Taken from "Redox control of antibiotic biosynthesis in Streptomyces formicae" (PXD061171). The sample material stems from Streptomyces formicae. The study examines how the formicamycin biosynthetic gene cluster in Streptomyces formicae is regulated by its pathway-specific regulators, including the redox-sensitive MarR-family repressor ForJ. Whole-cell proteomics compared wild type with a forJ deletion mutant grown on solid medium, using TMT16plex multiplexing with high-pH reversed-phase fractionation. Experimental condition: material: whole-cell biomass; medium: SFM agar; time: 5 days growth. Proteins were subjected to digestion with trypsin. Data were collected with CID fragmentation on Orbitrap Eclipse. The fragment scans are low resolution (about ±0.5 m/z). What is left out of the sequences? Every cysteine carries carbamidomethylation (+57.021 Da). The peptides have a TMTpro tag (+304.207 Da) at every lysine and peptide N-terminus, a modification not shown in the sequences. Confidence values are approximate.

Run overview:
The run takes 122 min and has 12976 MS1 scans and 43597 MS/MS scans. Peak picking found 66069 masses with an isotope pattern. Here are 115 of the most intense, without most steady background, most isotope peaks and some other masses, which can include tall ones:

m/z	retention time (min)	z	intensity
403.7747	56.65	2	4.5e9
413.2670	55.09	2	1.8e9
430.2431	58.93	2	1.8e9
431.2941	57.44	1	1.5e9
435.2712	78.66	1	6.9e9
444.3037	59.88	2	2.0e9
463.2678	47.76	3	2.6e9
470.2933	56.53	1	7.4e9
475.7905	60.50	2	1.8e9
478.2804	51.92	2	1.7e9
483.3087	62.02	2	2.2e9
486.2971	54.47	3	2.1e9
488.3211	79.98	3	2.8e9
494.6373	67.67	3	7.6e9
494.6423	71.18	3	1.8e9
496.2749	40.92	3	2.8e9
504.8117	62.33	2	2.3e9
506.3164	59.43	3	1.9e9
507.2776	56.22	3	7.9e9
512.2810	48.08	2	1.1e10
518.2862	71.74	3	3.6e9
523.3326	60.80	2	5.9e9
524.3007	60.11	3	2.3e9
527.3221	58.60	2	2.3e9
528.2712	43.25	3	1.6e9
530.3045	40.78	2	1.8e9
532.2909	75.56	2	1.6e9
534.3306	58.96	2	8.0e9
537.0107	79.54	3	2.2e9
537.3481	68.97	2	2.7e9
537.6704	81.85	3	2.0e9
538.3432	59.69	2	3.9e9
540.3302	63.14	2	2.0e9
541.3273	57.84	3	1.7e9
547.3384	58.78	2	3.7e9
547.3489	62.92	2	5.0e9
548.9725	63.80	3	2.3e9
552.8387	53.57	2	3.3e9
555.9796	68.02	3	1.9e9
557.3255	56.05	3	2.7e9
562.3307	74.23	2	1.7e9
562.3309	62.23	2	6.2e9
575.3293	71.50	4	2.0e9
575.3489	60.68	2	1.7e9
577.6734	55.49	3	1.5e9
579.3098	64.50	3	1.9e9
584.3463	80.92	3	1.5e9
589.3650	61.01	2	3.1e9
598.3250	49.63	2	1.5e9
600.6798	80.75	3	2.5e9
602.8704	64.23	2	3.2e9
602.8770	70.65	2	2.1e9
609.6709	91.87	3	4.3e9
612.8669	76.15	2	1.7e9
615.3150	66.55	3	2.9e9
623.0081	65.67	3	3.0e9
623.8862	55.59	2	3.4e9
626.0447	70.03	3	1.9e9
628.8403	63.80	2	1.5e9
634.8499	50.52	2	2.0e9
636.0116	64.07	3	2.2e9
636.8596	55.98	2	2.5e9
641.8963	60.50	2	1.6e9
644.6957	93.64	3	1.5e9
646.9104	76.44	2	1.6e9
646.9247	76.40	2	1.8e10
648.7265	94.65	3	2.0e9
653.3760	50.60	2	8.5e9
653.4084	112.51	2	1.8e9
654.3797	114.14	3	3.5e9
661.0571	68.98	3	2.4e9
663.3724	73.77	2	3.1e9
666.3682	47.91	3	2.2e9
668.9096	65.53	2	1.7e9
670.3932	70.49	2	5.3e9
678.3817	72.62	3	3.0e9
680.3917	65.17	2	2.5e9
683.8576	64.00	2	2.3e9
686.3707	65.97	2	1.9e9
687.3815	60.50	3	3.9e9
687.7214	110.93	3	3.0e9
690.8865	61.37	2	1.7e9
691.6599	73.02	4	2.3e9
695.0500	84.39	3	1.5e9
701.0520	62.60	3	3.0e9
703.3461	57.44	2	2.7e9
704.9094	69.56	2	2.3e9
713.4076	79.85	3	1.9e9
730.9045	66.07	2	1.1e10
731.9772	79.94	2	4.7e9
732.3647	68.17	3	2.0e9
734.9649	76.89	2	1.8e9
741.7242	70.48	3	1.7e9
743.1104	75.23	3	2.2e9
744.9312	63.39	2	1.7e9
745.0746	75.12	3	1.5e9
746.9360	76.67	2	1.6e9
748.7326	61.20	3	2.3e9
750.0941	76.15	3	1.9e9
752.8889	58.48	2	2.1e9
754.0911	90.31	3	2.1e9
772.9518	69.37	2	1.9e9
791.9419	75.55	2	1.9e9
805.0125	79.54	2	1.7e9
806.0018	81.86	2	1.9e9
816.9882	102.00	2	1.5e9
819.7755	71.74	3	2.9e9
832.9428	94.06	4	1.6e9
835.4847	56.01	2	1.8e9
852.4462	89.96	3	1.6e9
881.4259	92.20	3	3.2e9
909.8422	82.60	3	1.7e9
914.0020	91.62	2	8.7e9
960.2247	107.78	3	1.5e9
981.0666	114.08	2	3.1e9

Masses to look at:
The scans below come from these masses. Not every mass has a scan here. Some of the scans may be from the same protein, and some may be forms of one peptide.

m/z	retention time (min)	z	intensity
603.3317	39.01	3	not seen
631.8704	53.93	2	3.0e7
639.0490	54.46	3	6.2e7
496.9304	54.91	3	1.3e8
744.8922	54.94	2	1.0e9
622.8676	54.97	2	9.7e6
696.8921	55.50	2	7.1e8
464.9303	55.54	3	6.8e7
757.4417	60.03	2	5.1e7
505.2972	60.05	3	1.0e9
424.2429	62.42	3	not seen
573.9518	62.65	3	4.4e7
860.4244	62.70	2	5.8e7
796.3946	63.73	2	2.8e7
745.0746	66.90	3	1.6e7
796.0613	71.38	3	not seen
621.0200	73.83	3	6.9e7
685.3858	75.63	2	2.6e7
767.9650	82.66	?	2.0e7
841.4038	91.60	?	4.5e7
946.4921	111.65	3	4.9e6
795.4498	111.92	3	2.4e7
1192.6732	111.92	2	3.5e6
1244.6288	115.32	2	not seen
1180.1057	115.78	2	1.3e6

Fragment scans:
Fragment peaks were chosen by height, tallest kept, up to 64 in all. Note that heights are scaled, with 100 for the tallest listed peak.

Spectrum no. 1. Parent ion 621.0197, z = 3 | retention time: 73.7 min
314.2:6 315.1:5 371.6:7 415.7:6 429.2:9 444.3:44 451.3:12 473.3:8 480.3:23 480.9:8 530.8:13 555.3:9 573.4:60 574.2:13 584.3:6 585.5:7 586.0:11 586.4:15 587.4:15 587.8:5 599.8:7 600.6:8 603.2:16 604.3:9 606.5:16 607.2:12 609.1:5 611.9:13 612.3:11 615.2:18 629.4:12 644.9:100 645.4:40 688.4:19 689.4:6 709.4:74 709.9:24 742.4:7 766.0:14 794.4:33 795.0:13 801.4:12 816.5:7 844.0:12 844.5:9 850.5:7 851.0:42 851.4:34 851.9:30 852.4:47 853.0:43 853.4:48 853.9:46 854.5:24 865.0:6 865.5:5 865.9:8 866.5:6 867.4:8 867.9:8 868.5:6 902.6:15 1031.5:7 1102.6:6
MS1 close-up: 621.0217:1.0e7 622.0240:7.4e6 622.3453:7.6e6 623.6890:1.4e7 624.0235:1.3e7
Best candidate: RGQLAETLDEIGVR, 99%
Source protein: Cytoplasmic membrane protein FsxA (KY5_3034c, A0A291Q8U8)
Annotated peaks: 444.3 [y4], 573.4 [y5 +E], 688.4 [y6 +D], 801.4 [y7 +L], 902.6 [y8 +T], 1031.5 [y9 +E], 1102.6 [y10 +A], 480.3 [b6(2+)], 530.8 [b7(2+) +T], 587.4 [b8(2+) +L], 644.9 [b9(2+) +D], 709.4 [b10(2+) +E], 766.0 [b11(2+) +I], 794.4 [b12(2+) +G], 844.0 [b13(2+) +V], 314.2 [y3-NH3], 555.3 [y5-H2O], 629.4 [b3-NH3], 742.4 [b4-NH3], 615.2 [parent-H2O(3+)], 574.2 [y5 13C], 689.4 [y6 13C]

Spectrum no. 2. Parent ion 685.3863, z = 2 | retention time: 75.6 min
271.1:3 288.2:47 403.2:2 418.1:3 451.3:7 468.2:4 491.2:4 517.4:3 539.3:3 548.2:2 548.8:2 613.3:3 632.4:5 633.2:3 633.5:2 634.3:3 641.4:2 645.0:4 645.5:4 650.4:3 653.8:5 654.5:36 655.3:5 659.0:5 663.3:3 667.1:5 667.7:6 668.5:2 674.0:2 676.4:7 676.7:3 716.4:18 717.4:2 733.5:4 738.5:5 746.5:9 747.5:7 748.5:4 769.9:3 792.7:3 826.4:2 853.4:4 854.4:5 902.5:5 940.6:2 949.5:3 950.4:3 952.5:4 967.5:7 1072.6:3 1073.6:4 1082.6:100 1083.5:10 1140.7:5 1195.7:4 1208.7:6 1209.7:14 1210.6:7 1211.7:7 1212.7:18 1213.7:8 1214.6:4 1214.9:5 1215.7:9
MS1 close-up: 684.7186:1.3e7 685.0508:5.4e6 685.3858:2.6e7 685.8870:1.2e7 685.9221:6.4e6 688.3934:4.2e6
Best candidate: YADTVLDLR, 99%
Source protein: Uncharacterized protein (KY5_1143c, A0A291Q353)
Annotated peaks: 288.2 [y2 +LR], 403.2 [y3 +D], 716.4 [y6 +TVL], 902.5 [y8 +AD], 468.2 [b1 +Y], 539.3 [b2 +A], 654.5 [b3 +D], 854.4 [b5 +TV], 967.5 [b6 +L], 1082.6 [b7 +D], 1195.7 [b8 +L], 271.1 [y2-NH3], 949.5 [b6-H2O], 826.4 [a5], 655.3 [b3 13C], 717.4 [y6 13C], 1083.5 [b7 13C]

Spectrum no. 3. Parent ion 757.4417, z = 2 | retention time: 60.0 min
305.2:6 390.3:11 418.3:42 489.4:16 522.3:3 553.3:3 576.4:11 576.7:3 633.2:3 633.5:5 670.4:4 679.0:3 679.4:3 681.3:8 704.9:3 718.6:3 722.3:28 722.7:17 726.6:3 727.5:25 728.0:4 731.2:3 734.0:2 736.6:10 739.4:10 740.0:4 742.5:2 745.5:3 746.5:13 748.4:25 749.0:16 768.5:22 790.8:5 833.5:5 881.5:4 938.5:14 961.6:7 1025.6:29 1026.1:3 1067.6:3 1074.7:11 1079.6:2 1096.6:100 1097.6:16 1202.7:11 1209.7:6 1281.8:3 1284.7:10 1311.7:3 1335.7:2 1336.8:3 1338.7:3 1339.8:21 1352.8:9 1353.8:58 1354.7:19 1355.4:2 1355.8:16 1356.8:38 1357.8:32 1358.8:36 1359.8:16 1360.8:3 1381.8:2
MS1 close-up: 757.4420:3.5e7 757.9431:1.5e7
Best candidate: IASGISGAIQHR, 99%
Source protein: Electron transfer flavoprotein, alpha subunit (KY5_0896c, A0A291Q368)
Annotated peaks: 553.3 [y4], 681.3 [y6 +GA], 768.5 [y7 +S], 881.5 [y8 +I], 938.5 [y9 +G], 1025.6 [y10 +S], 1096.6 [y11 +A], 418.3 [b1 +I], 489.4 [b2 +A], 576.4 [b3 +S], 633.5 [b4 +G], 746.5 [b5 +I], 833.5 [b6 +S], 961.6 [b8 +GA], 1074.7 [b9 +I], 1202.7 [b10 +Q], 1339.8 [b11 +H], 1079.6 [y11-NH3], 390.3 [a1], 718.6 [a5], 748.4 [parent-H2O(2+)], 1097.6 [y11 13C]

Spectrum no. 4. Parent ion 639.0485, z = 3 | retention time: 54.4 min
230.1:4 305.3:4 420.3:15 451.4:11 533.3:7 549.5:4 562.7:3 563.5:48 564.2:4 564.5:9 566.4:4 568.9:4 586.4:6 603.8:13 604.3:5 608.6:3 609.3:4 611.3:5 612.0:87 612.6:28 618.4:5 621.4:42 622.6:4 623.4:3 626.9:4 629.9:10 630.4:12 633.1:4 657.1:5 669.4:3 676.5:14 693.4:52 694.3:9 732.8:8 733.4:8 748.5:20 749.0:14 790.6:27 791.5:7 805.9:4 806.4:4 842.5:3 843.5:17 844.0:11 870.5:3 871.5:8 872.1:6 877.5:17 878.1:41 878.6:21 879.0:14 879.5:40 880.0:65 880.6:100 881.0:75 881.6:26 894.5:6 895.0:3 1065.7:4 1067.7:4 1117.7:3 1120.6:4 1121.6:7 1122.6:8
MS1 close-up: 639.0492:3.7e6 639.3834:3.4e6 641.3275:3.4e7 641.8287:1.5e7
Best candidate: DSADKPELK, 99%
Source protein: Copper metallochaperone (KY5_3982, A0A291QB11)
Annotated peaks: 451.4 [y1 +K], 790.6 [y4 +PEL], 669.4 [y6(2+) +DK], 748.5 [y8(2+) +SA], 420.3 [b1 +D], 563.5 [b5(2+)], 733.4 [b8(2+) +PEL], 612.0 [b6(2+) or y5(2+)], 676.5 [b7(2+) or y3-NH3], 693.4 [b4 or y3], 791.5 [y4 13C]

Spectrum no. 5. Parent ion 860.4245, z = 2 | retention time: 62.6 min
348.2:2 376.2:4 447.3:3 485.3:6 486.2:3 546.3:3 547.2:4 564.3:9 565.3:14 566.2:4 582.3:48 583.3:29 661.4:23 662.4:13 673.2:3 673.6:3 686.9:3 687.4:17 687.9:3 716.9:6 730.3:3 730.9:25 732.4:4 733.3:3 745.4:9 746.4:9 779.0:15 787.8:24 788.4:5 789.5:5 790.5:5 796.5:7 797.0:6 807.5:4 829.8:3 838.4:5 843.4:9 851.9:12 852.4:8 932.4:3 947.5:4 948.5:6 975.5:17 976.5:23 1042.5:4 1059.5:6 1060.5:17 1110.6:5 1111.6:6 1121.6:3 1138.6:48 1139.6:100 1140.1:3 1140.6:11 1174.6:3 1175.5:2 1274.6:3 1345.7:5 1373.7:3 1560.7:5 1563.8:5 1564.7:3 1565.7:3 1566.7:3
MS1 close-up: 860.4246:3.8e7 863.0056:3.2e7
Best candidate: AAVDAGWYPHSNQ, 99%
Source protein: Electron transfer flavoprotein, alpha subunit (KY5_0896c, A0A291Q368)
Annotated peaks: 485.3 [y4], 582.3 [y5 +P], 745.4 [y6 +Y], 1059.5 [y9 +AGW], 1174.6 [y10 +D], 376.2 [b1 +A], 447.3 [b2 +A], 546.3 [b3 +V], 661.4 [b4 +D], 732.4 [b5 +A], 789.5 [b6 +G], 975.5 [b7 +W], 1138.6 [b8 +Y], 564.3 [y5-H2O], 565.3 [y5-NH3], 1121.6 [b8-NH3], 947.5 [a7], 1110.6 [a8], 566.2 [y5-NH3 13C], 662.4 [b4 13C], 1175.5 [y10 13C]

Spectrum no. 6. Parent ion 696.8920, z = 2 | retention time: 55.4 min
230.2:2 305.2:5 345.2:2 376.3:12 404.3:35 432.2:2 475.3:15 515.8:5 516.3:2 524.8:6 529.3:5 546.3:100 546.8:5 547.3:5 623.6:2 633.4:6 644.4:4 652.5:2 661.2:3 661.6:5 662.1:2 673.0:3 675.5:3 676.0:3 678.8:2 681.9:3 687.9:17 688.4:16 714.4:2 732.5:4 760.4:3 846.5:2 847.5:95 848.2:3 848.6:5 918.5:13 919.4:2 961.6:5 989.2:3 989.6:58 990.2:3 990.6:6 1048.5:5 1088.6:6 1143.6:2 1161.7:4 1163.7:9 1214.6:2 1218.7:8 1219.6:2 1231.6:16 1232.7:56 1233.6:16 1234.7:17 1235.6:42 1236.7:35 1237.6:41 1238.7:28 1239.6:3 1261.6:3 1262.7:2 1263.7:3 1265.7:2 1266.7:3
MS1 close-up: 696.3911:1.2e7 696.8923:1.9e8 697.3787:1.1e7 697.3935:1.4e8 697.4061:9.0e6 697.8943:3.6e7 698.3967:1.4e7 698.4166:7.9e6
Best candidate: VAASVDNSLGR, 99%
Source protein: Cytoplasmic membrane protein FsxA (KY5_3034c, A0A291Q8U8)
Annotated peaks: 345.2 [y3 +LGR], 432.2 [y4 +S], 760.4 [y7 +VDN], 847.5 [y8 +S], 918.5 [y9 +A], 989.6 [y10 +A], 404.3 [b1 +V], 475.3 [b2 +A], 633.4 [b4 +AS], 732.5 [b5 +V], 961.6 [b7 +DN], 1048.5 [b8 +S], 1161.7 [b9 +L], 1218.7 [b10 +G], 529.3 [y5-NH3], 644.4 [y6-NH3], 714.4 [b5-H2O], 1143.6 [b9-H2O], 376.3 [a1], 546.3 [y5 or b3], 687.9 [parent-H2O(2+)], 919.4 [y9 13C], 1219.6 [b10 13C]

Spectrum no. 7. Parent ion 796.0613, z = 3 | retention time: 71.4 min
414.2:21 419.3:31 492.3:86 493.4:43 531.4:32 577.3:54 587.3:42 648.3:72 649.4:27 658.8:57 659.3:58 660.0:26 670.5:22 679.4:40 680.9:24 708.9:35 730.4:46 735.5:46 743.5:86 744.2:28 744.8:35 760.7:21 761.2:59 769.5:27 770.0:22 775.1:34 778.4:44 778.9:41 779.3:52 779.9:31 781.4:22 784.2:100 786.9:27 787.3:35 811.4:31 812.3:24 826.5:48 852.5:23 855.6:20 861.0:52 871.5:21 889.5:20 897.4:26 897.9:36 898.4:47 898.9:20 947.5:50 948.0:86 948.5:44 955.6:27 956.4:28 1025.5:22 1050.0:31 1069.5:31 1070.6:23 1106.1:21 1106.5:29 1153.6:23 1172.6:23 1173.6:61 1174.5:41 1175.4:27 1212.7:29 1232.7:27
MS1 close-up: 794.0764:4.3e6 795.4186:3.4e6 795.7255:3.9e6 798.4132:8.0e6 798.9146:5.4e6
Best candidate: NPYFAQQYNGSYGVGM(ox)IR picked at isotope +1, 99%
Source protein: Lysozyme (KY5_5424c, A0A291QFQ6)
Annotated peaks: 492.3 [y4], 648.3 [y6 +GV], 811.4 [y7 +Y], 898.4 [y8 +S], 955.6 [y9 +G], 1069.5 [y10 +N], 1232.7 [y11 +Y], 680.9 [y12(2+) +Q], 419.3 [b1 +N], 679.4 [b3 +PY], 826.5 [b4 +F], 897.4 [b5 +A], 1025.5 [b6 +Q], 1153.6 [b7 +Q], 897.9 [b13(2+)], 947.5 [b14(2+) +V], 1050.0 [b16(2+) +GM(ox)], 1106.5 [b17(2+) +I], 735.5 [b10-H2O(2+)], 744.8 [y13(2+) or b10(2+)], 649.4 [y6 13C], 1070.6 [y10 13C]

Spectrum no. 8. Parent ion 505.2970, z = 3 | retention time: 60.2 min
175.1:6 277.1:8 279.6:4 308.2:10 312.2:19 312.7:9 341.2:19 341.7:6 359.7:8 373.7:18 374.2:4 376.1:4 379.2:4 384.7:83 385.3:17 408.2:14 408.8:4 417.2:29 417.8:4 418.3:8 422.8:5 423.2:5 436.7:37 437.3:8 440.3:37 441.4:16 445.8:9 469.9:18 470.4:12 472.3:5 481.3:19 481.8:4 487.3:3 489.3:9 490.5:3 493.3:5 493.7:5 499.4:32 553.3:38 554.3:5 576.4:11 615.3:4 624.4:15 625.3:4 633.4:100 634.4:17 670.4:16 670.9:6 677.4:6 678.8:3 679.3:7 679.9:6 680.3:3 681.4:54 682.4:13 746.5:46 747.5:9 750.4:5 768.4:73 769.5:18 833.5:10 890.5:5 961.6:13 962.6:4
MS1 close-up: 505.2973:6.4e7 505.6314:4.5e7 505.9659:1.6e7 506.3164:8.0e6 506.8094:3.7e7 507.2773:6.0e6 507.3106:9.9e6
The same neutral mass as scan 3, in a different charge state and at about the same time. The peaks in common include scan 3's b3, b4, b5, b6, b8, y4, y6 and y7.
Best candidate: IASGISGAIQHR, 99%
Source protein: Electron transfer flavoprotein, alpha subunit (KY5_0896c, A0A291Q368)
Annotated peaks: 175.1 [y1 +R], 312.2 [y2 +H], 440.3 [y3 +Q], 553.3 [y4 +I], 277.1 [y4(2+)], 624.4 [y5 +A], 312.7 [y5(2+)], 681.4 [y6 +G], 341.2 [y6(2+)], 768.4 [y7 +S], 384.7 [y7(2+)], 469.9 [y9(2+) +GI], 489.3 [b2 +IA], 576.4 [b3 +S], 633.4 [b4 +G], 746.5 [b5 +I], 373.7 [b5(2+)], 833.5 [b6 +S], 417.2 [b6(2+)], 890.5 [b7 +G], 445.8 [b7(2+)], 961.6 [b8 +A], 481.3 [b8(2+)], 670.4 [b11(2+) +IQH], 423.2 [y3-NH3], 750.4 [y7-H2O], 615.3 [b4-H2O], 436.7 [b7-H2O(2+)], 499.4 [parent-H2O(3+)], 554.3 [y4 13C], 625.3 [y5 13C], 634.4 [b4 13C], 682.4 [y6 13C], 747.5 [b5 13C], 769.5 [y7 13C], 962.6 [b8 13C]

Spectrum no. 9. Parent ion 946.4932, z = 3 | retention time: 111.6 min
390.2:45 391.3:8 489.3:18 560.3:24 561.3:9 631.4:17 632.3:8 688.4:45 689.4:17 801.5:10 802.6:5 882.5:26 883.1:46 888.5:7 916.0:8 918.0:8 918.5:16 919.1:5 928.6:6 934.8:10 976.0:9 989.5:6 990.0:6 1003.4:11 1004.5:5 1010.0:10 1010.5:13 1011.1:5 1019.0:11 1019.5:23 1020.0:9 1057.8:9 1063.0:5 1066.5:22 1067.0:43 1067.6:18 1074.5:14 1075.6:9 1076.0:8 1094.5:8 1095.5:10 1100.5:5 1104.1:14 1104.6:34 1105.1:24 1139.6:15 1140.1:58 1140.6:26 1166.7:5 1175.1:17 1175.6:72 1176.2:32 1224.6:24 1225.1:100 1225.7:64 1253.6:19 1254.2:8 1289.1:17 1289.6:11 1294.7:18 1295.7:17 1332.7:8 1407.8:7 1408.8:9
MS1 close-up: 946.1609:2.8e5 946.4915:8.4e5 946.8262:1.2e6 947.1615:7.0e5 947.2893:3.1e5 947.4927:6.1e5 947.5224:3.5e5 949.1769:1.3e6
Best candidate: GVN(deam)GAENFSIIENLADSLGAAVGASR, 50%; alternatively GVNGAEN(deam)FSIIENLADSLGAAVGASR, 30%
Source protein: Electron transfer flavoprotein, alpha subunit (KY5_0896c, A0A291Q368)
Annotated peaks, assuming the first: 390.2 [y4], 489.3 [y5 +V], 560.3 [y6 +A], 631.4 [y7 +A], 688.4 [y8 +G], 801.5 [y9 +L], 888.5 [y10 +S], 1003.4 [y11 +D], 1074.5 [y12 +A], 1294.7 [b10], 1407.8 [b11 +I], 882.5 [b14(2+) +ENL], 918.0 [b15(2+) +A], 1019.5 [b17(2+) +DS], 1104.1 [b19(2+) +LG], 1139.6 [b20(2+) +A], 1175.6 [b21(2+) +A], 1224.6 [b22(2+) +V], 1332.7 [b25(2+) +GAS], 1066.5 [b18-H2O(2+) or a8], 391.3 [y4 13C], 561.3 [y6 13C], 632.3 [y7 13C], 689.4 [y8 13C], 802.6 [y9 13C], 1004.5 [y11 13C], 1295.7 [b10 13C]

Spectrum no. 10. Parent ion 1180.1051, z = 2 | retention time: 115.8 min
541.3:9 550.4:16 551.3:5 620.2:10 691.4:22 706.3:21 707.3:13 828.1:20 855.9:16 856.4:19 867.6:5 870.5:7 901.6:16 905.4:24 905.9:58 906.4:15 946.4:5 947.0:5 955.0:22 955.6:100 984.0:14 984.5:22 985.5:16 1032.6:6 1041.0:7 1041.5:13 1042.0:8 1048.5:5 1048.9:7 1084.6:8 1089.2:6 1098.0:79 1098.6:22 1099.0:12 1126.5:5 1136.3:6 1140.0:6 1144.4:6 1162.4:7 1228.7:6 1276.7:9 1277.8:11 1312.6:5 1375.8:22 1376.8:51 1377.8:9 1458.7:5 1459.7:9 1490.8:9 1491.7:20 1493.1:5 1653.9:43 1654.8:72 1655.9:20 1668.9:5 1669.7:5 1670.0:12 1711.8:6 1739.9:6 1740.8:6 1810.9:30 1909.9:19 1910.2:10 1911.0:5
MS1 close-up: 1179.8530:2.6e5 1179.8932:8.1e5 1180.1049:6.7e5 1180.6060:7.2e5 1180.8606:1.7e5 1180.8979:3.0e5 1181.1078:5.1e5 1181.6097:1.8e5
Best candidate: DAEAPIFDLVDYGVVGDLF, 99%
Source protein: Electron transfer flavoprotein, alpha subunit (KY5_0896c, A0A291Q368)
Annotated peaks: 550.4 [y5], 706.3 [y7 +GV], 984.5 [y9 +DY], 1458.7 [y13], 1668.9 [y15 +PI], 1739.9 [y16 +A], 620.2 [b3 +DAE], 691.4 [b4 +A], 901.6 [b6 +PI], 1048.5 [b7 +F], 1276.7 [b9 +DL], 1375.8 [b10 +V], 1490.8 [b11 +D], 1653.9 [b12 +Y], 551.3 [y5 13C], 707.3 [y7 13C], 985.5 [y9 13C], 1740.8 [y16 13C]

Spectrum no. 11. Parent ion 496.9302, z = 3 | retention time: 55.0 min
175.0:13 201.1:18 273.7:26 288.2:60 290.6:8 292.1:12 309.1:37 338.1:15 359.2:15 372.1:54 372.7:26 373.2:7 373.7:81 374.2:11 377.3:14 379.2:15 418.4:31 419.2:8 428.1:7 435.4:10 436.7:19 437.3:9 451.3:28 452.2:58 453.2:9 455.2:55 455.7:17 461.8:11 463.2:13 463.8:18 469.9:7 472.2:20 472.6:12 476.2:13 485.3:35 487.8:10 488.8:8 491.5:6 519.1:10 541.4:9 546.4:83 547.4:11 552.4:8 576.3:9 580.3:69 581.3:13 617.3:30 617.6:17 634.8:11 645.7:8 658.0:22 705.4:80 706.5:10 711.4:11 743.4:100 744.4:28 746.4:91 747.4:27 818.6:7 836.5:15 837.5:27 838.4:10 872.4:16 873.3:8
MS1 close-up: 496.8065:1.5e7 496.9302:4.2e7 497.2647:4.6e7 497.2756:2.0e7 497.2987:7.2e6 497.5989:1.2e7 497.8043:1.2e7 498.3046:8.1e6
Best candidate: LQAEYQNYR, 99%
Source protein: Protein GrpE (grpE, A0A291QC18)
Annotated peaks: 175.0 [y1 +R], 338.1 [y2 +Y], 452.2 [y3 +N], 580.3 [y4 +Q], 290.6 [y4(2+)], 743.4 [y5 +Y], 372.1 [y5(2+)], 872.4 [y6 +E], 436.7 [y6(2+)], 472.2 [y7(2+) +A], 418.4 [b1 +L], 546.4 [b2 +Q], 617.3 [b3 +A], 746.4 [b4 +E], 373.7 [b4(2+)], 455.2 [b5(2+) +Y], 576.3 [b7(2+) +QN], 658.0 [b8(2+) +Y], 419.2 [b1 13C], 453.2 [y3 13C], 547.4 [b2 13C], 581.3 [y4 13C], 744.4 [y5 13C], 747.4 [b4 13C], 873.3 [y6 13C]

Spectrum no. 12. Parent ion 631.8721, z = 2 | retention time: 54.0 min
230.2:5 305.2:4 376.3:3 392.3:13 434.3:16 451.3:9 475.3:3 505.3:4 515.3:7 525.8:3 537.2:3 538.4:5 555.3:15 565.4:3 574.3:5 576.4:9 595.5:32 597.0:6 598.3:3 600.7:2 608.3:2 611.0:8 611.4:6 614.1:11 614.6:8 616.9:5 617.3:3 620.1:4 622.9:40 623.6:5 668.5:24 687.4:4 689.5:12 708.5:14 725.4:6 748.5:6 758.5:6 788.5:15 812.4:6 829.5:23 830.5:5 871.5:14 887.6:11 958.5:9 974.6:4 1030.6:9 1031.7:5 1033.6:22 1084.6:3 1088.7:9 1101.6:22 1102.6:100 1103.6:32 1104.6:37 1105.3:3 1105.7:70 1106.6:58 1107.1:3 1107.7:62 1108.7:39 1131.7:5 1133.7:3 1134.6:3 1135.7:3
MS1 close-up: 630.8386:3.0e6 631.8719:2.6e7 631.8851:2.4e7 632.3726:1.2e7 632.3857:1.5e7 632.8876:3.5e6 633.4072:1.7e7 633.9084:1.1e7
Best candidate: EAAIVVSGGR, 99%
Source protein: Electron transfer flavoprotein, alpha subunit (KY5_0896c, A0A291Q368)
Annotated peaks: 376.3 [y4], 475.3 [y5 +V], 574.3 [y6 +V], 687.4 [y7 +I], 758.5 [y8 +A], 829.5 [y9 +A], 434.3 [b1 +E], 505.3 [b2 +A], 576.4 [b3 +A], 689.5 [b4 +I], 788.5 [b5 +V], 887.6 [b6 +V], 974.6 [b7 +S], 1031.7 [b8 +G], 1088.7 [b9 +G], 812.4 [y9-NH3], 622.9 [parent-H2O(2+)], 830.5 [y9 13C]

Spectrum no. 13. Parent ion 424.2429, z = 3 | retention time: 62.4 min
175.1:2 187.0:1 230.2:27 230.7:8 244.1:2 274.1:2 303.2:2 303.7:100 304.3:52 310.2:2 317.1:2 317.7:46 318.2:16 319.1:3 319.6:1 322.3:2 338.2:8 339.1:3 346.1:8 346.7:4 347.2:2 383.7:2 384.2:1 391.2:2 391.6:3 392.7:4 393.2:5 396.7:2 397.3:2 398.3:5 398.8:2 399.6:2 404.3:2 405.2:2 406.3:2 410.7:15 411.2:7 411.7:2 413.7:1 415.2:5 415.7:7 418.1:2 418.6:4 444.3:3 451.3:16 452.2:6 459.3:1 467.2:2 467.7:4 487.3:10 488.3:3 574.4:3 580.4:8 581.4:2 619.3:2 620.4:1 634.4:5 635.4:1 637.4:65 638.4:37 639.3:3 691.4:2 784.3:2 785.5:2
Best candidate: none found

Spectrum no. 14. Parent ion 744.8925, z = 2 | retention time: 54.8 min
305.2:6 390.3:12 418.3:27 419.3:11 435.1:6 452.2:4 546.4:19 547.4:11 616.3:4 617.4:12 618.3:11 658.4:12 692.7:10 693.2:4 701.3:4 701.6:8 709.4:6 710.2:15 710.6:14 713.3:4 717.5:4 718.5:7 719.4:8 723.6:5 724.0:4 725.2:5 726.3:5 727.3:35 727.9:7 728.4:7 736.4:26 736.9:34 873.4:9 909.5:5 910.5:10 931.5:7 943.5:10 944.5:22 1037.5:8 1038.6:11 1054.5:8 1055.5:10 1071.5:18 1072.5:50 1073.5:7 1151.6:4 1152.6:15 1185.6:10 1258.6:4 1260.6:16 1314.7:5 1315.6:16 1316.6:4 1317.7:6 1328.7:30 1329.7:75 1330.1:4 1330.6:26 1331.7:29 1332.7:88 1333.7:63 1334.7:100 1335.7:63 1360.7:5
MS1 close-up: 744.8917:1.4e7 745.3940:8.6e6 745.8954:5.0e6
The same neutral mass as scan 11, at another charge and at about the same time. The peaks in common include that scan's b1, b2, b3 and y3.
Best candidate: LQAEYQNYR, 90%
Source protein: Protein GrpE (grpE, A0A291QC18)
Annotated peaks: 452.2 [y3 +NYR], 943.5 [y7], 1071.5 [y8 +Q], 418.3 [b1 +L], 546.4 [b2 +Q], 617.4 [b3 +A], 909.5 [b5 +EY], 1037.5 [b6 +Q], 1151.6 [b7 +N], 1314.7 [b8 +Y], 435.1 [y3-NH3], 1054.5 [y8-NH3], 390.3 [a1], 718.5 [a4], 736.9 [parent-NH3(2+)]

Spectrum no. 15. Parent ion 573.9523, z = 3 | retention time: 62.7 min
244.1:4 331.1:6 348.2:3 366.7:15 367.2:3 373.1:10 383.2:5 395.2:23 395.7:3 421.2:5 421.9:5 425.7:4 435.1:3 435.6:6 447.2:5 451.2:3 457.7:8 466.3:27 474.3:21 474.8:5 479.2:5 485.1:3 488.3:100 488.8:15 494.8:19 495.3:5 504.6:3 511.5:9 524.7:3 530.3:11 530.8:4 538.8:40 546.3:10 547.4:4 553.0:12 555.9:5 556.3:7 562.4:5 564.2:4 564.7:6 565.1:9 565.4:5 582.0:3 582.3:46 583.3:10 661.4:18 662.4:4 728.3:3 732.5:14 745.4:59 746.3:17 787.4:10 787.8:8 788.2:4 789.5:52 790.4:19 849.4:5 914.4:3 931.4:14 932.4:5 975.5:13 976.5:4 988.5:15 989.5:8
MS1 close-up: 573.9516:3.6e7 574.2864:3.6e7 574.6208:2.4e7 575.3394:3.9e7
Same neutral mass as scan 5, at another charge and at about the same time. Recurring here: scan 5's b2, b3, b4, b5, b6, b7, y5 and y6.
Best candidate: AAVDAGWYPHSNQ, 99%
Source protein: Electron transfer flavoprotein, alpha subunit (KY5_0896c, A0A291Q368)
Annotated peaks: 348.2 [y3 +SNQ], 582.3 [y5 +PH], 745.4 [y6 +Y], 373.1 [y6(2+)], 931.4 [y7 +W], 466.3 [y7(2+)], 988.5 [y8 +G], 494.8 [y8(2+)], 530.3 [y9(2+) +A], 447.2 [b2 +AA], 546.3 [b3 +V], 661.4 [b4 +D], 732.5 [b5 +A], 789.5 [b6 +G], 395.2 [b6(2+)], 975.5 [b7 +W], 488.3 [b7(2+)], 787.4 [b12(2+)], 244.1 [y2-NH3], 728.3 [y6-NH3], 914.4 [y7-NH3], 457.7 [y7-NH3(2+) or y7-H2O(2+)], 547.4 [b3 13C], 583.3 [y5 13C], 662.4 [b4 13C], 746.3 [y6 13C], 790.4 [b6 13C], 932.4 [y7 13C], 976.5 [b7 13C], 989.5 [y8 13C]

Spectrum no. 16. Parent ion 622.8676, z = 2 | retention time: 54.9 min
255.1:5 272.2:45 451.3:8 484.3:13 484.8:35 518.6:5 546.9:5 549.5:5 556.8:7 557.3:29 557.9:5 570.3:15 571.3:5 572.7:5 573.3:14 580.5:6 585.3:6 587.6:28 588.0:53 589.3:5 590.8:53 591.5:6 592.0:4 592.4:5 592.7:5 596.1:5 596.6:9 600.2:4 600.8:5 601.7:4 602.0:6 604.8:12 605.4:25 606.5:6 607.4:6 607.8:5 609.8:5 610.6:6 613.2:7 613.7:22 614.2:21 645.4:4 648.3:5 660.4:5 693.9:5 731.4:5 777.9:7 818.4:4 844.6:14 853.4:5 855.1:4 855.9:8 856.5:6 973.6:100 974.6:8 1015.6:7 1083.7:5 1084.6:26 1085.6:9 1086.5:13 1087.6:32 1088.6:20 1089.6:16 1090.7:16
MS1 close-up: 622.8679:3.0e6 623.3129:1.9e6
Best candidate: GVQAALEPR, 95%
Source protein: Uncharacterized protein (KY5_1143c, A0A291Q353)
Annotated peaks: 272.2 [y2 +PR], 585.3 [y5 +ALE], 589.3 [b3 +GVQ], 660.4 [b4 +A], 731.4 [b5 +A], 844.6 [b6 +L], 973.6 [b7 +E], 255.1 [y2-NH3], 613.7 [parent-H2O(2+)], 974.6 [b7 13C]

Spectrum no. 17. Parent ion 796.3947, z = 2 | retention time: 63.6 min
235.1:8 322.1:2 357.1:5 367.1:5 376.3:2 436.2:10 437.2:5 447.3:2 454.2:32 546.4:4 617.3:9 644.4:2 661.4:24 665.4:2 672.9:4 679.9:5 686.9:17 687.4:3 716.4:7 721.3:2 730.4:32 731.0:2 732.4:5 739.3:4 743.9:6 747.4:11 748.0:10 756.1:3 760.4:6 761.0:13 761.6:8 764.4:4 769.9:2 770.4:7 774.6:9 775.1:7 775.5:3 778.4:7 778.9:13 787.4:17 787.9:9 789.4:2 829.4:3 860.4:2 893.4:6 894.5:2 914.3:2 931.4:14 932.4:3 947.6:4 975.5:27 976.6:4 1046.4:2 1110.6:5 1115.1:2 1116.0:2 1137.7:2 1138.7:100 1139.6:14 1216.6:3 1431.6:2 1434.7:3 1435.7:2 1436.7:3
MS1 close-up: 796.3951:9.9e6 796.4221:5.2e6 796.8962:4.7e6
Against scan 5, the neutral mass is about 128.06 Da lighter. Recurring here: scan 5's b1, b2, b3, b4, b5, b6, b7 and b8. Moved by the same mass: scan 5's y4 to 357.1 (y3 here), y5 to 454.2 (y4 here), y6 to 617.3 (y5 here), y9 to 931.4 (y8 here), y10 to 1046.4 (y9 here).
Best candidate: AAVDAGWYPHSN, 99%
Source protein: Electron transfer flavoprotein, alpha subunit (KY5_0896c, A0A291Q368)
Annotated peaks: 357.1 [y3 +HSN], 454.2 [y4 +P], 617.3 [y5 +Y], 860.4 [y7 +GW], 931.4 [y8 +A], 1046.4 [y9 +D], 1216.6 [y11 +AV], 376.3 [b1 +A], 447.3 [b2 +A], 546.4 [b3 +V], 661.4 [b4 +D], 732.4 [b5 +A], 789.4 [b6 +G], 975.5 [b7 +W], 1138.7 [b8 +Y], 686.9 [b10(2+) +PH], 730.4 [b11(2+) +S], 436.2 [y4-H2O], 914.3 [y8-NH3], 644.4 [b4-NH3], 947.6 [a7], 1110.6 [a8], 787.4 [parent-H2O(2+)], 932.4 [y8 13C], 976.6 [b7 13C], 1139.6 [b8 13C]

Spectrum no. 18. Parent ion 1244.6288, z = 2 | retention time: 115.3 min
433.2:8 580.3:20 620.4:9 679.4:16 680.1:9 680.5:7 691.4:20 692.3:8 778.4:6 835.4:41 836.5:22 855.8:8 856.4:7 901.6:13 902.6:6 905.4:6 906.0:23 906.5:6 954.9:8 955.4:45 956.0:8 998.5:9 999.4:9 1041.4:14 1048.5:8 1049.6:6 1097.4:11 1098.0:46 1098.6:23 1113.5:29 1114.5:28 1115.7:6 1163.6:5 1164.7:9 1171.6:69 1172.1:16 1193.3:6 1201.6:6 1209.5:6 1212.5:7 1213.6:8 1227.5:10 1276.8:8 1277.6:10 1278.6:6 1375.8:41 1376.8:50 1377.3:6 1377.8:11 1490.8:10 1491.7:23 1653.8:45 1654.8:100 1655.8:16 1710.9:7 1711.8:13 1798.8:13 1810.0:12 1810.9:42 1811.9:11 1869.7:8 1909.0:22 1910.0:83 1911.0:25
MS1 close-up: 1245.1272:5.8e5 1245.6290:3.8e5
Against scan 10, the neutral mass is about 129.05 Da heavier. Shared peaks include scan 10's b3, b4, b6, b7, b9, b10, b11 and b12. Moved by the same mass: scan 10's y5 to 679.4 (y6 here), y7 to 835.4 (y8 here), y9 to 1113.5 (y10 here).
Best candidate: DAEAPIFDLVDYGVVGDLFE, 99%
Source protein: Electron transfer flavoprotein, alpha subunit (KY5_0896c, A0A291Q368)
Annotated peaks: 580.3 [y5], 679.4 [y6 +V], 778.4 [y7 +V], 835.4 [y8 +G], 998.5 [y9 +Y], 1113.5 [y10 +D], 1212.5 [y11 +V], 620.4 [b3 +DAE], 691.4 [b4 +A], 901.6 [b6 +PI], 1048.5 [b7 +F], 1163.6 [b8 +D], 1276.8 [b9 +L], 1375.8 [b10 +V], 1490.8 [b11 +D], 1653.8 [b12 +Y], 1710.9 [b13 +G], 1810.0 [b14 +V], 1909.0 [b15 +V], 692.3 [b4 13C], 836.5 [y8 13C], 902.6 [b6 13C], 1049.6 [b7 13C]

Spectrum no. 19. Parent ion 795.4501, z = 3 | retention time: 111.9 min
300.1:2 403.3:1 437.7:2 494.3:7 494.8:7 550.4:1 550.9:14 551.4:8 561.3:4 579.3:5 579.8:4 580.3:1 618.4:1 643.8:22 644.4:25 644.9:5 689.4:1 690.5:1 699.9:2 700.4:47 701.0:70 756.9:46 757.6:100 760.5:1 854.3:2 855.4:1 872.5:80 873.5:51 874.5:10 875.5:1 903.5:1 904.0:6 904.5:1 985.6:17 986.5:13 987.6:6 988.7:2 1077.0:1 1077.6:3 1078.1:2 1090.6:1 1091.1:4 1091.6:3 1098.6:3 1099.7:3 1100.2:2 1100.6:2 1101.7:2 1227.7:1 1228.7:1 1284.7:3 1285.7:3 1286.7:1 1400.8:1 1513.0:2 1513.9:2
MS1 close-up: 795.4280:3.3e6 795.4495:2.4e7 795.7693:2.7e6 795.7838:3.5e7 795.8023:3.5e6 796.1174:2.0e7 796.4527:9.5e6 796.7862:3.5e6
Best candidate: EIAAANLLGELLPTLDDVGR, 99%
Source protein: Protein GrpE (grpE, A0A291QC18)
Annotated peaks: 561.3 [y5], 872.5 [y8 +PTL], 985.6 [y9 +L], 1098.6 [y10 +L], 1227.7 [y11 +E], 1284.7 [y12 +G], 494.3 [b7(2+)], 550.9 [b8(2+) +L], 644.4 [b10(2+) +GE], 700.4 [b11(2+) +L], 1513.0 [b12 +L], 756.9 [b12(2+)], 1077.6 [b18(2+)], 854.3 [y8-H2O], 855.4 [y8-H2O 13C], 873.5 [y8 13C], 986.5 [y9 13C], 1228.7 [y11 13C], 1513.9 [b12 13C]

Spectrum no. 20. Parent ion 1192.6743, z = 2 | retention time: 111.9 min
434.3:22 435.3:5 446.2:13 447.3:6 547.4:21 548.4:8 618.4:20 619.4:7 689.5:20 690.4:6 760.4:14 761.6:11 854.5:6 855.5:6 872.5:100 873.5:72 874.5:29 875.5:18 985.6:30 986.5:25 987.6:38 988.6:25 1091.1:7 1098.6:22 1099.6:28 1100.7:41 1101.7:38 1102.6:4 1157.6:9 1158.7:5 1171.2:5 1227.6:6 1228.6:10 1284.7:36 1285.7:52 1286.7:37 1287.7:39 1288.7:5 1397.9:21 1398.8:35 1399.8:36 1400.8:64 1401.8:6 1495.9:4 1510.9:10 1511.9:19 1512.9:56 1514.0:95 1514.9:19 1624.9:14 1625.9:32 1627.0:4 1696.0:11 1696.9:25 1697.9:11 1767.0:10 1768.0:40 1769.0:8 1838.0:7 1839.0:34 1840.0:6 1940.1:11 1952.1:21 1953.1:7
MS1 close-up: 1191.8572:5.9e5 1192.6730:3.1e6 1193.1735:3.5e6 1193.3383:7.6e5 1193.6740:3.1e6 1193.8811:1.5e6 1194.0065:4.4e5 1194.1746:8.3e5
The same neutral mass as scan 19, at another charge and at about the same time. Recurring here: scan 19's b12, y8, y9, y10, y11 and y12.
Best candidate: EIAAANLLGELLPTLDDVGR, 99%
Source protein: Protein GrpE (grpE, A0A291QC18)
Annotated peaks: 446.2 [y4], 872.5 [y8], 985.6 [y9 +L], 1098.6 [y10 +L], 1227.6 [y11 +E], 1284.7 [y12 +G], 1397.9 [y13 +L], 1510.9 [y14 +L], 1624.9 [y15 +N], 1696.0 [y16 +A], 1767.0 [y17 +A], 1838.0 [y18 +A], 434.3 [b1 +E], 547.4 [b2 +I], 618.4 [b3 +A], 689.5 [b4 +A], 760.4 [b5 +A], 874.5 [b6 +N], 987.6 [b7 +L], 1100.7 [b8 +L], 1157.6 [b9 +G], 1399.8 [b11 +EL], 1512.9 [b12 +L], 854.5 [y8-H2O], 1495.9 [b12-NH3], 435.3 [b1 13C], 548.4 [b2 13C], 619.4 [b3 13C], 690.4 [b4 13C], 873.5 [y8 13C], 875.5 [b6 13C], 988.6 [b7 13C], 1158.7 [b9 13C]

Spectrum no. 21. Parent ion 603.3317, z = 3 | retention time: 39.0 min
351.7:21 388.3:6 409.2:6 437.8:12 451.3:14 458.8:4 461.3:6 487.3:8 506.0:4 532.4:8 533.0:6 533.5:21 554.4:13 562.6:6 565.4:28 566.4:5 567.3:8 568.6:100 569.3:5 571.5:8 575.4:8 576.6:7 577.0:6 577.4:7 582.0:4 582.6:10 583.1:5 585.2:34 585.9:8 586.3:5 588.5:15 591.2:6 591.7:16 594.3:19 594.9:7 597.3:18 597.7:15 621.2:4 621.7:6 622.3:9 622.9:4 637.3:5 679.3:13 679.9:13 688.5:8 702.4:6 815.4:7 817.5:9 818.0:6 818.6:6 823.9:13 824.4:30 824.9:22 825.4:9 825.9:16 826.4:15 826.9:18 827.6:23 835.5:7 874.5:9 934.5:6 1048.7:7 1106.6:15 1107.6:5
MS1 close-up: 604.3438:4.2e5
Best candidate: TSSGPTVGDHNK, 99%
Source protein: Lysozyme (KY5_5424c, A0A291QFQ6)
Annotated peaks: 451.3 [y1 +K], 565.4 [y2 +N], 702.4 [y3 +H], 351.7 [y3(2+)], 817.5 [y4 +D], 874.5 [y5 +G], 437.8 [y5(2+)], 637.3 [b4], 835.5 [b6 +PT], 934.5 [b7 +V], 1106.6 [b9 +GD], 622.3 [b10(2+) +H], 679.3 [b11(2+) +N], 487.3 [y6(2+) or b8-H2O(2+)], 597.7 [parent-H2O(3+)], 566.4 [y2 13C], 1107.6 [b9 13C]

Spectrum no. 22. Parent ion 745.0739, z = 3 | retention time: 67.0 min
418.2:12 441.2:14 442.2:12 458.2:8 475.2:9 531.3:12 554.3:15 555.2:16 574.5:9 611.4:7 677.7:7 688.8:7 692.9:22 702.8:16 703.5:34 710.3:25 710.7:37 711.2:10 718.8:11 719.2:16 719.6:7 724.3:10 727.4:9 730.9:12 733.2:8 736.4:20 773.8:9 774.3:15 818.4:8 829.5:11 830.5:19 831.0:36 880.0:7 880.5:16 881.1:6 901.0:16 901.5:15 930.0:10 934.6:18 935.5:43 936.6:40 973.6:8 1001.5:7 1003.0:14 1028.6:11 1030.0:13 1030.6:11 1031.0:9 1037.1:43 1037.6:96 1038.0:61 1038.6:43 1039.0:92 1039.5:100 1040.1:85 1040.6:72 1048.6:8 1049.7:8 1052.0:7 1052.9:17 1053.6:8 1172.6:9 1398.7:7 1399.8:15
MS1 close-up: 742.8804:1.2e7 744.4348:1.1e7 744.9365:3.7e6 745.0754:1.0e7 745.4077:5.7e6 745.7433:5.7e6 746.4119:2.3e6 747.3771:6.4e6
Against scan 12, the neutral mass is about 970.47 Da heavier. The peaks in common include scan 12's y5, y6 and y9.
Best candidate: ESTGRPELTEAAIVVSGGR, 90%
Source protein: Electron transfer flavoprotein, alpha subunit (KY5_0896c, A0A291Q368)
Annotated peaks: 475.2 [y5], 574.5 [y6 +V], 829.5 [y9 +AAI], 1172.6 [y12 +LTE], 1398.7 [y14 +PE], 901.0 [y18(2+)], 418.2 [b5(2+)], 531.3 [b7(2+) +PE], 702.8 [b10(2+) +LTE], 774.3 [b12(2+) +AA], 830.5 [b13(2+) +I], 880.0 [b14(2+) +V], 930.0 [b15(2+) +V], 1001.5 [b17(2+) +SG], 1030.0 [b18(2+) +G], 458.2 [y5-NH3], 818.4 [b5-NH3]

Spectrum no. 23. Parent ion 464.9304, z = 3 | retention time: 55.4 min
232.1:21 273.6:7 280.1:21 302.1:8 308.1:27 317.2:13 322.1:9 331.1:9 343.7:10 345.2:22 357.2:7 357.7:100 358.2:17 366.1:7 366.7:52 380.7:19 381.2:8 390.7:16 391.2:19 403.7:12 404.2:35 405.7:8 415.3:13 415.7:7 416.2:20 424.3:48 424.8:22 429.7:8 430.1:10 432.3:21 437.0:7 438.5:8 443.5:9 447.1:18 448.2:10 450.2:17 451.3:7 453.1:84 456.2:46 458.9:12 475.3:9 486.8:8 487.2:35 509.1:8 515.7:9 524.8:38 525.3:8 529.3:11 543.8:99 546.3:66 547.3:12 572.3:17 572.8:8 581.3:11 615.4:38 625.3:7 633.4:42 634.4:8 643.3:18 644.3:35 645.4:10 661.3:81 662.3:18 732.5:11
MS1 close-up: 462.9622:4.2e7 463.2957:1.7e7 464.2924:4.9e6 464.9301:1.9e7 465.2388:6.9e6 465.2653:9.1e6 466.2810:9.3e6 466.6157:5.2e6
The same neutral mass as scan 6, in a different charge state and at about the same time. Shared peaks include scan 6's b1, b2, b4, b5, y3 and y4.
Best candidate: VAASVDNSLGR, 99%
Source protein: Cytoplasmic membrane protein FsxA (KY5_3034c, A0A291Q8U8)
Annotated peaks: 232.1 [y2 +GR], 345.2 [y3 +L], 432.3 [y4 +S], 661.3 [y6 +DN], 331.1 [y6(2+)], 380.7 [y7(2+) +V], 404.2 [b1 +V], 475.3 [b2 +A], 633.4 [b4 +AS], 732.5 [b5 +V], 366.7 [b5(2+)], 524.8 [b8(2+) +DNS], 581.3 [b9(2+) +L], 615.4 [b4-H2O], 357.7 [b5-H2O(2+)], 424.3 [y8(2+) or b6(2+)], 546.3 [y5 or b3], 634.4 [b4 13C], 662.3 [y6 13C]

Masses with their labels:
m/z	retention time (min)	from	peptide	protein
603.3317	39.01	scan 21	TSSGPTVGDHNK	Lysozyme (A0A291QFQ6)
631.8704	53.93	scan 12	EAAIVVSGGR	Electron transfer flavoprotein, alpha subunit (A0A291Q368)
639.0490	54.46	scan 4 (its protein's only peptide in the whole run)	DSADKPELK	Copper metallochaperone (A0A291QB11) (rests on one peptide)
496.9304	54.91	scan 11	LQAEYQNYR	grpE
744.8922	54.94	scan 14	LQAEYQNYR	grpE
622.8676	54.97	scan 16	GVQAALEPR	Uncharacterized protein (A0A291Q353)
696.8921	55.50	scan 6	VAASVDNSLGR	Cytoplasmic membrane protein FsxA (A0A291Q8U8)
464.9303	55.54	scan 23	VAASVDNSLGR	Cytoplasmic membrane protein FsxA (A0A291Q8U8)
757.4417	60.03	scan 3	IASGISGAIQHR	Electron transfer flavoprotein, alpha subunit (A0A291Q368)
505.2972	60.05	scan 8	IASGISGAIQHR	Electron transfer flavoprotein, alpha subunit (A0A291Q368)
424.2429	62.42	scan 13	not assigned	-
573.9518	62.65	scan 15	AAVDAGWYPHSNQ	Electron transfer flavoprotein, alpha subunit (A0A291Q368)
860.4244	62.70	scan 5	AAVDAGWYPHSNQ	Electron transfer flavoprotein, alpha subunit (A0A291Q368)
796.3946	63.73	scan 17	AAVDAGWYPHSN	Electron transfer flavoprotein, alpha subunit (A0A291Q368)
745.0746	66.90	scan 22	ESTGRPELTEAAIVVSGGR	Electron transfer flavoprotein, alpha subunit (A0A291Q368)
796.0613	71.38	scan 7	NPYFAQQYNGSYGVGM(ox)IR picked at isotope +1	Lysozyme (A0A291QFQ6)
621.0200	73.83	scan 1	RGQLAETLDEIGVR	Cytoplasmic membrane protein FsxA (A0A291Q8U8)
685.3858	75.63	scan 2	YADTVLDLR	Uncharacterized protein (A0A291Q353)
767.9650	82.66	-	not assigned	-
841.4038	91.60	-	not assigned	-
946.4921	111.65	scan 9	GVN(deam)GAENFSIIENLADSLGAAVGASR (site uncertain)	Electron transfer flavoprotein, alpha subunit (A0A291Q368)
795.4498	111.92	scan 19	EIAAANLLGELLPTLDDVGR	grpE
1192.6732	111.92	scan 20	EIAAANLLGELLPTLDDVGR	grpE
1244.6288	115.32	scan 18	DAEAPIFDLVDYGVVGDLFE	Electron transfer flavoprotein, alpha subunit (A0A291Q368)
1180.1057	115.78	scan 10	DAEAPIFDLVDYGVVGDLF	Electron transfer flavoprotein, alpha subunit (A0A291Q368)

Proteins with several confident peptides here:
- Scans 1, 6 and 23: 2 peptides of Cytoplasmic membrane protein FsxA (KY5_3034c, A0A291Q8U8). These scans cover residues 20-33 and 47-57 of its 108 residues.
- Scans 2 and 16: 2 peptides of Uncharacterized protein (KY5_1143c, A0A291Q353). These scans cover residues 19-27 and 1367-1375 of its 1538 residues.
- Scans 3, 5, 8, 9, 10, 12, 15, 17, 18 and 22: 8 peptides of Electron transfer flavoprotein, alpha subunit (KY5_0896c, A0A291Q368). These scans cover residues 190-247, 261-272 and 287-306 of its 320 residues.
- Scans 7 and 21: 2 peptides of Lysozyme (KY5_5424c, A0A291QFQ6). These scans cover residues 107-124 and 250-261 of its 275 residues.
- Scans 11, 14, 19 and 20: 2 peptides of Protein GrpE (grpE, A0A291QC18). These scans cover residues 79-87 and 99-118 of its 233 residues.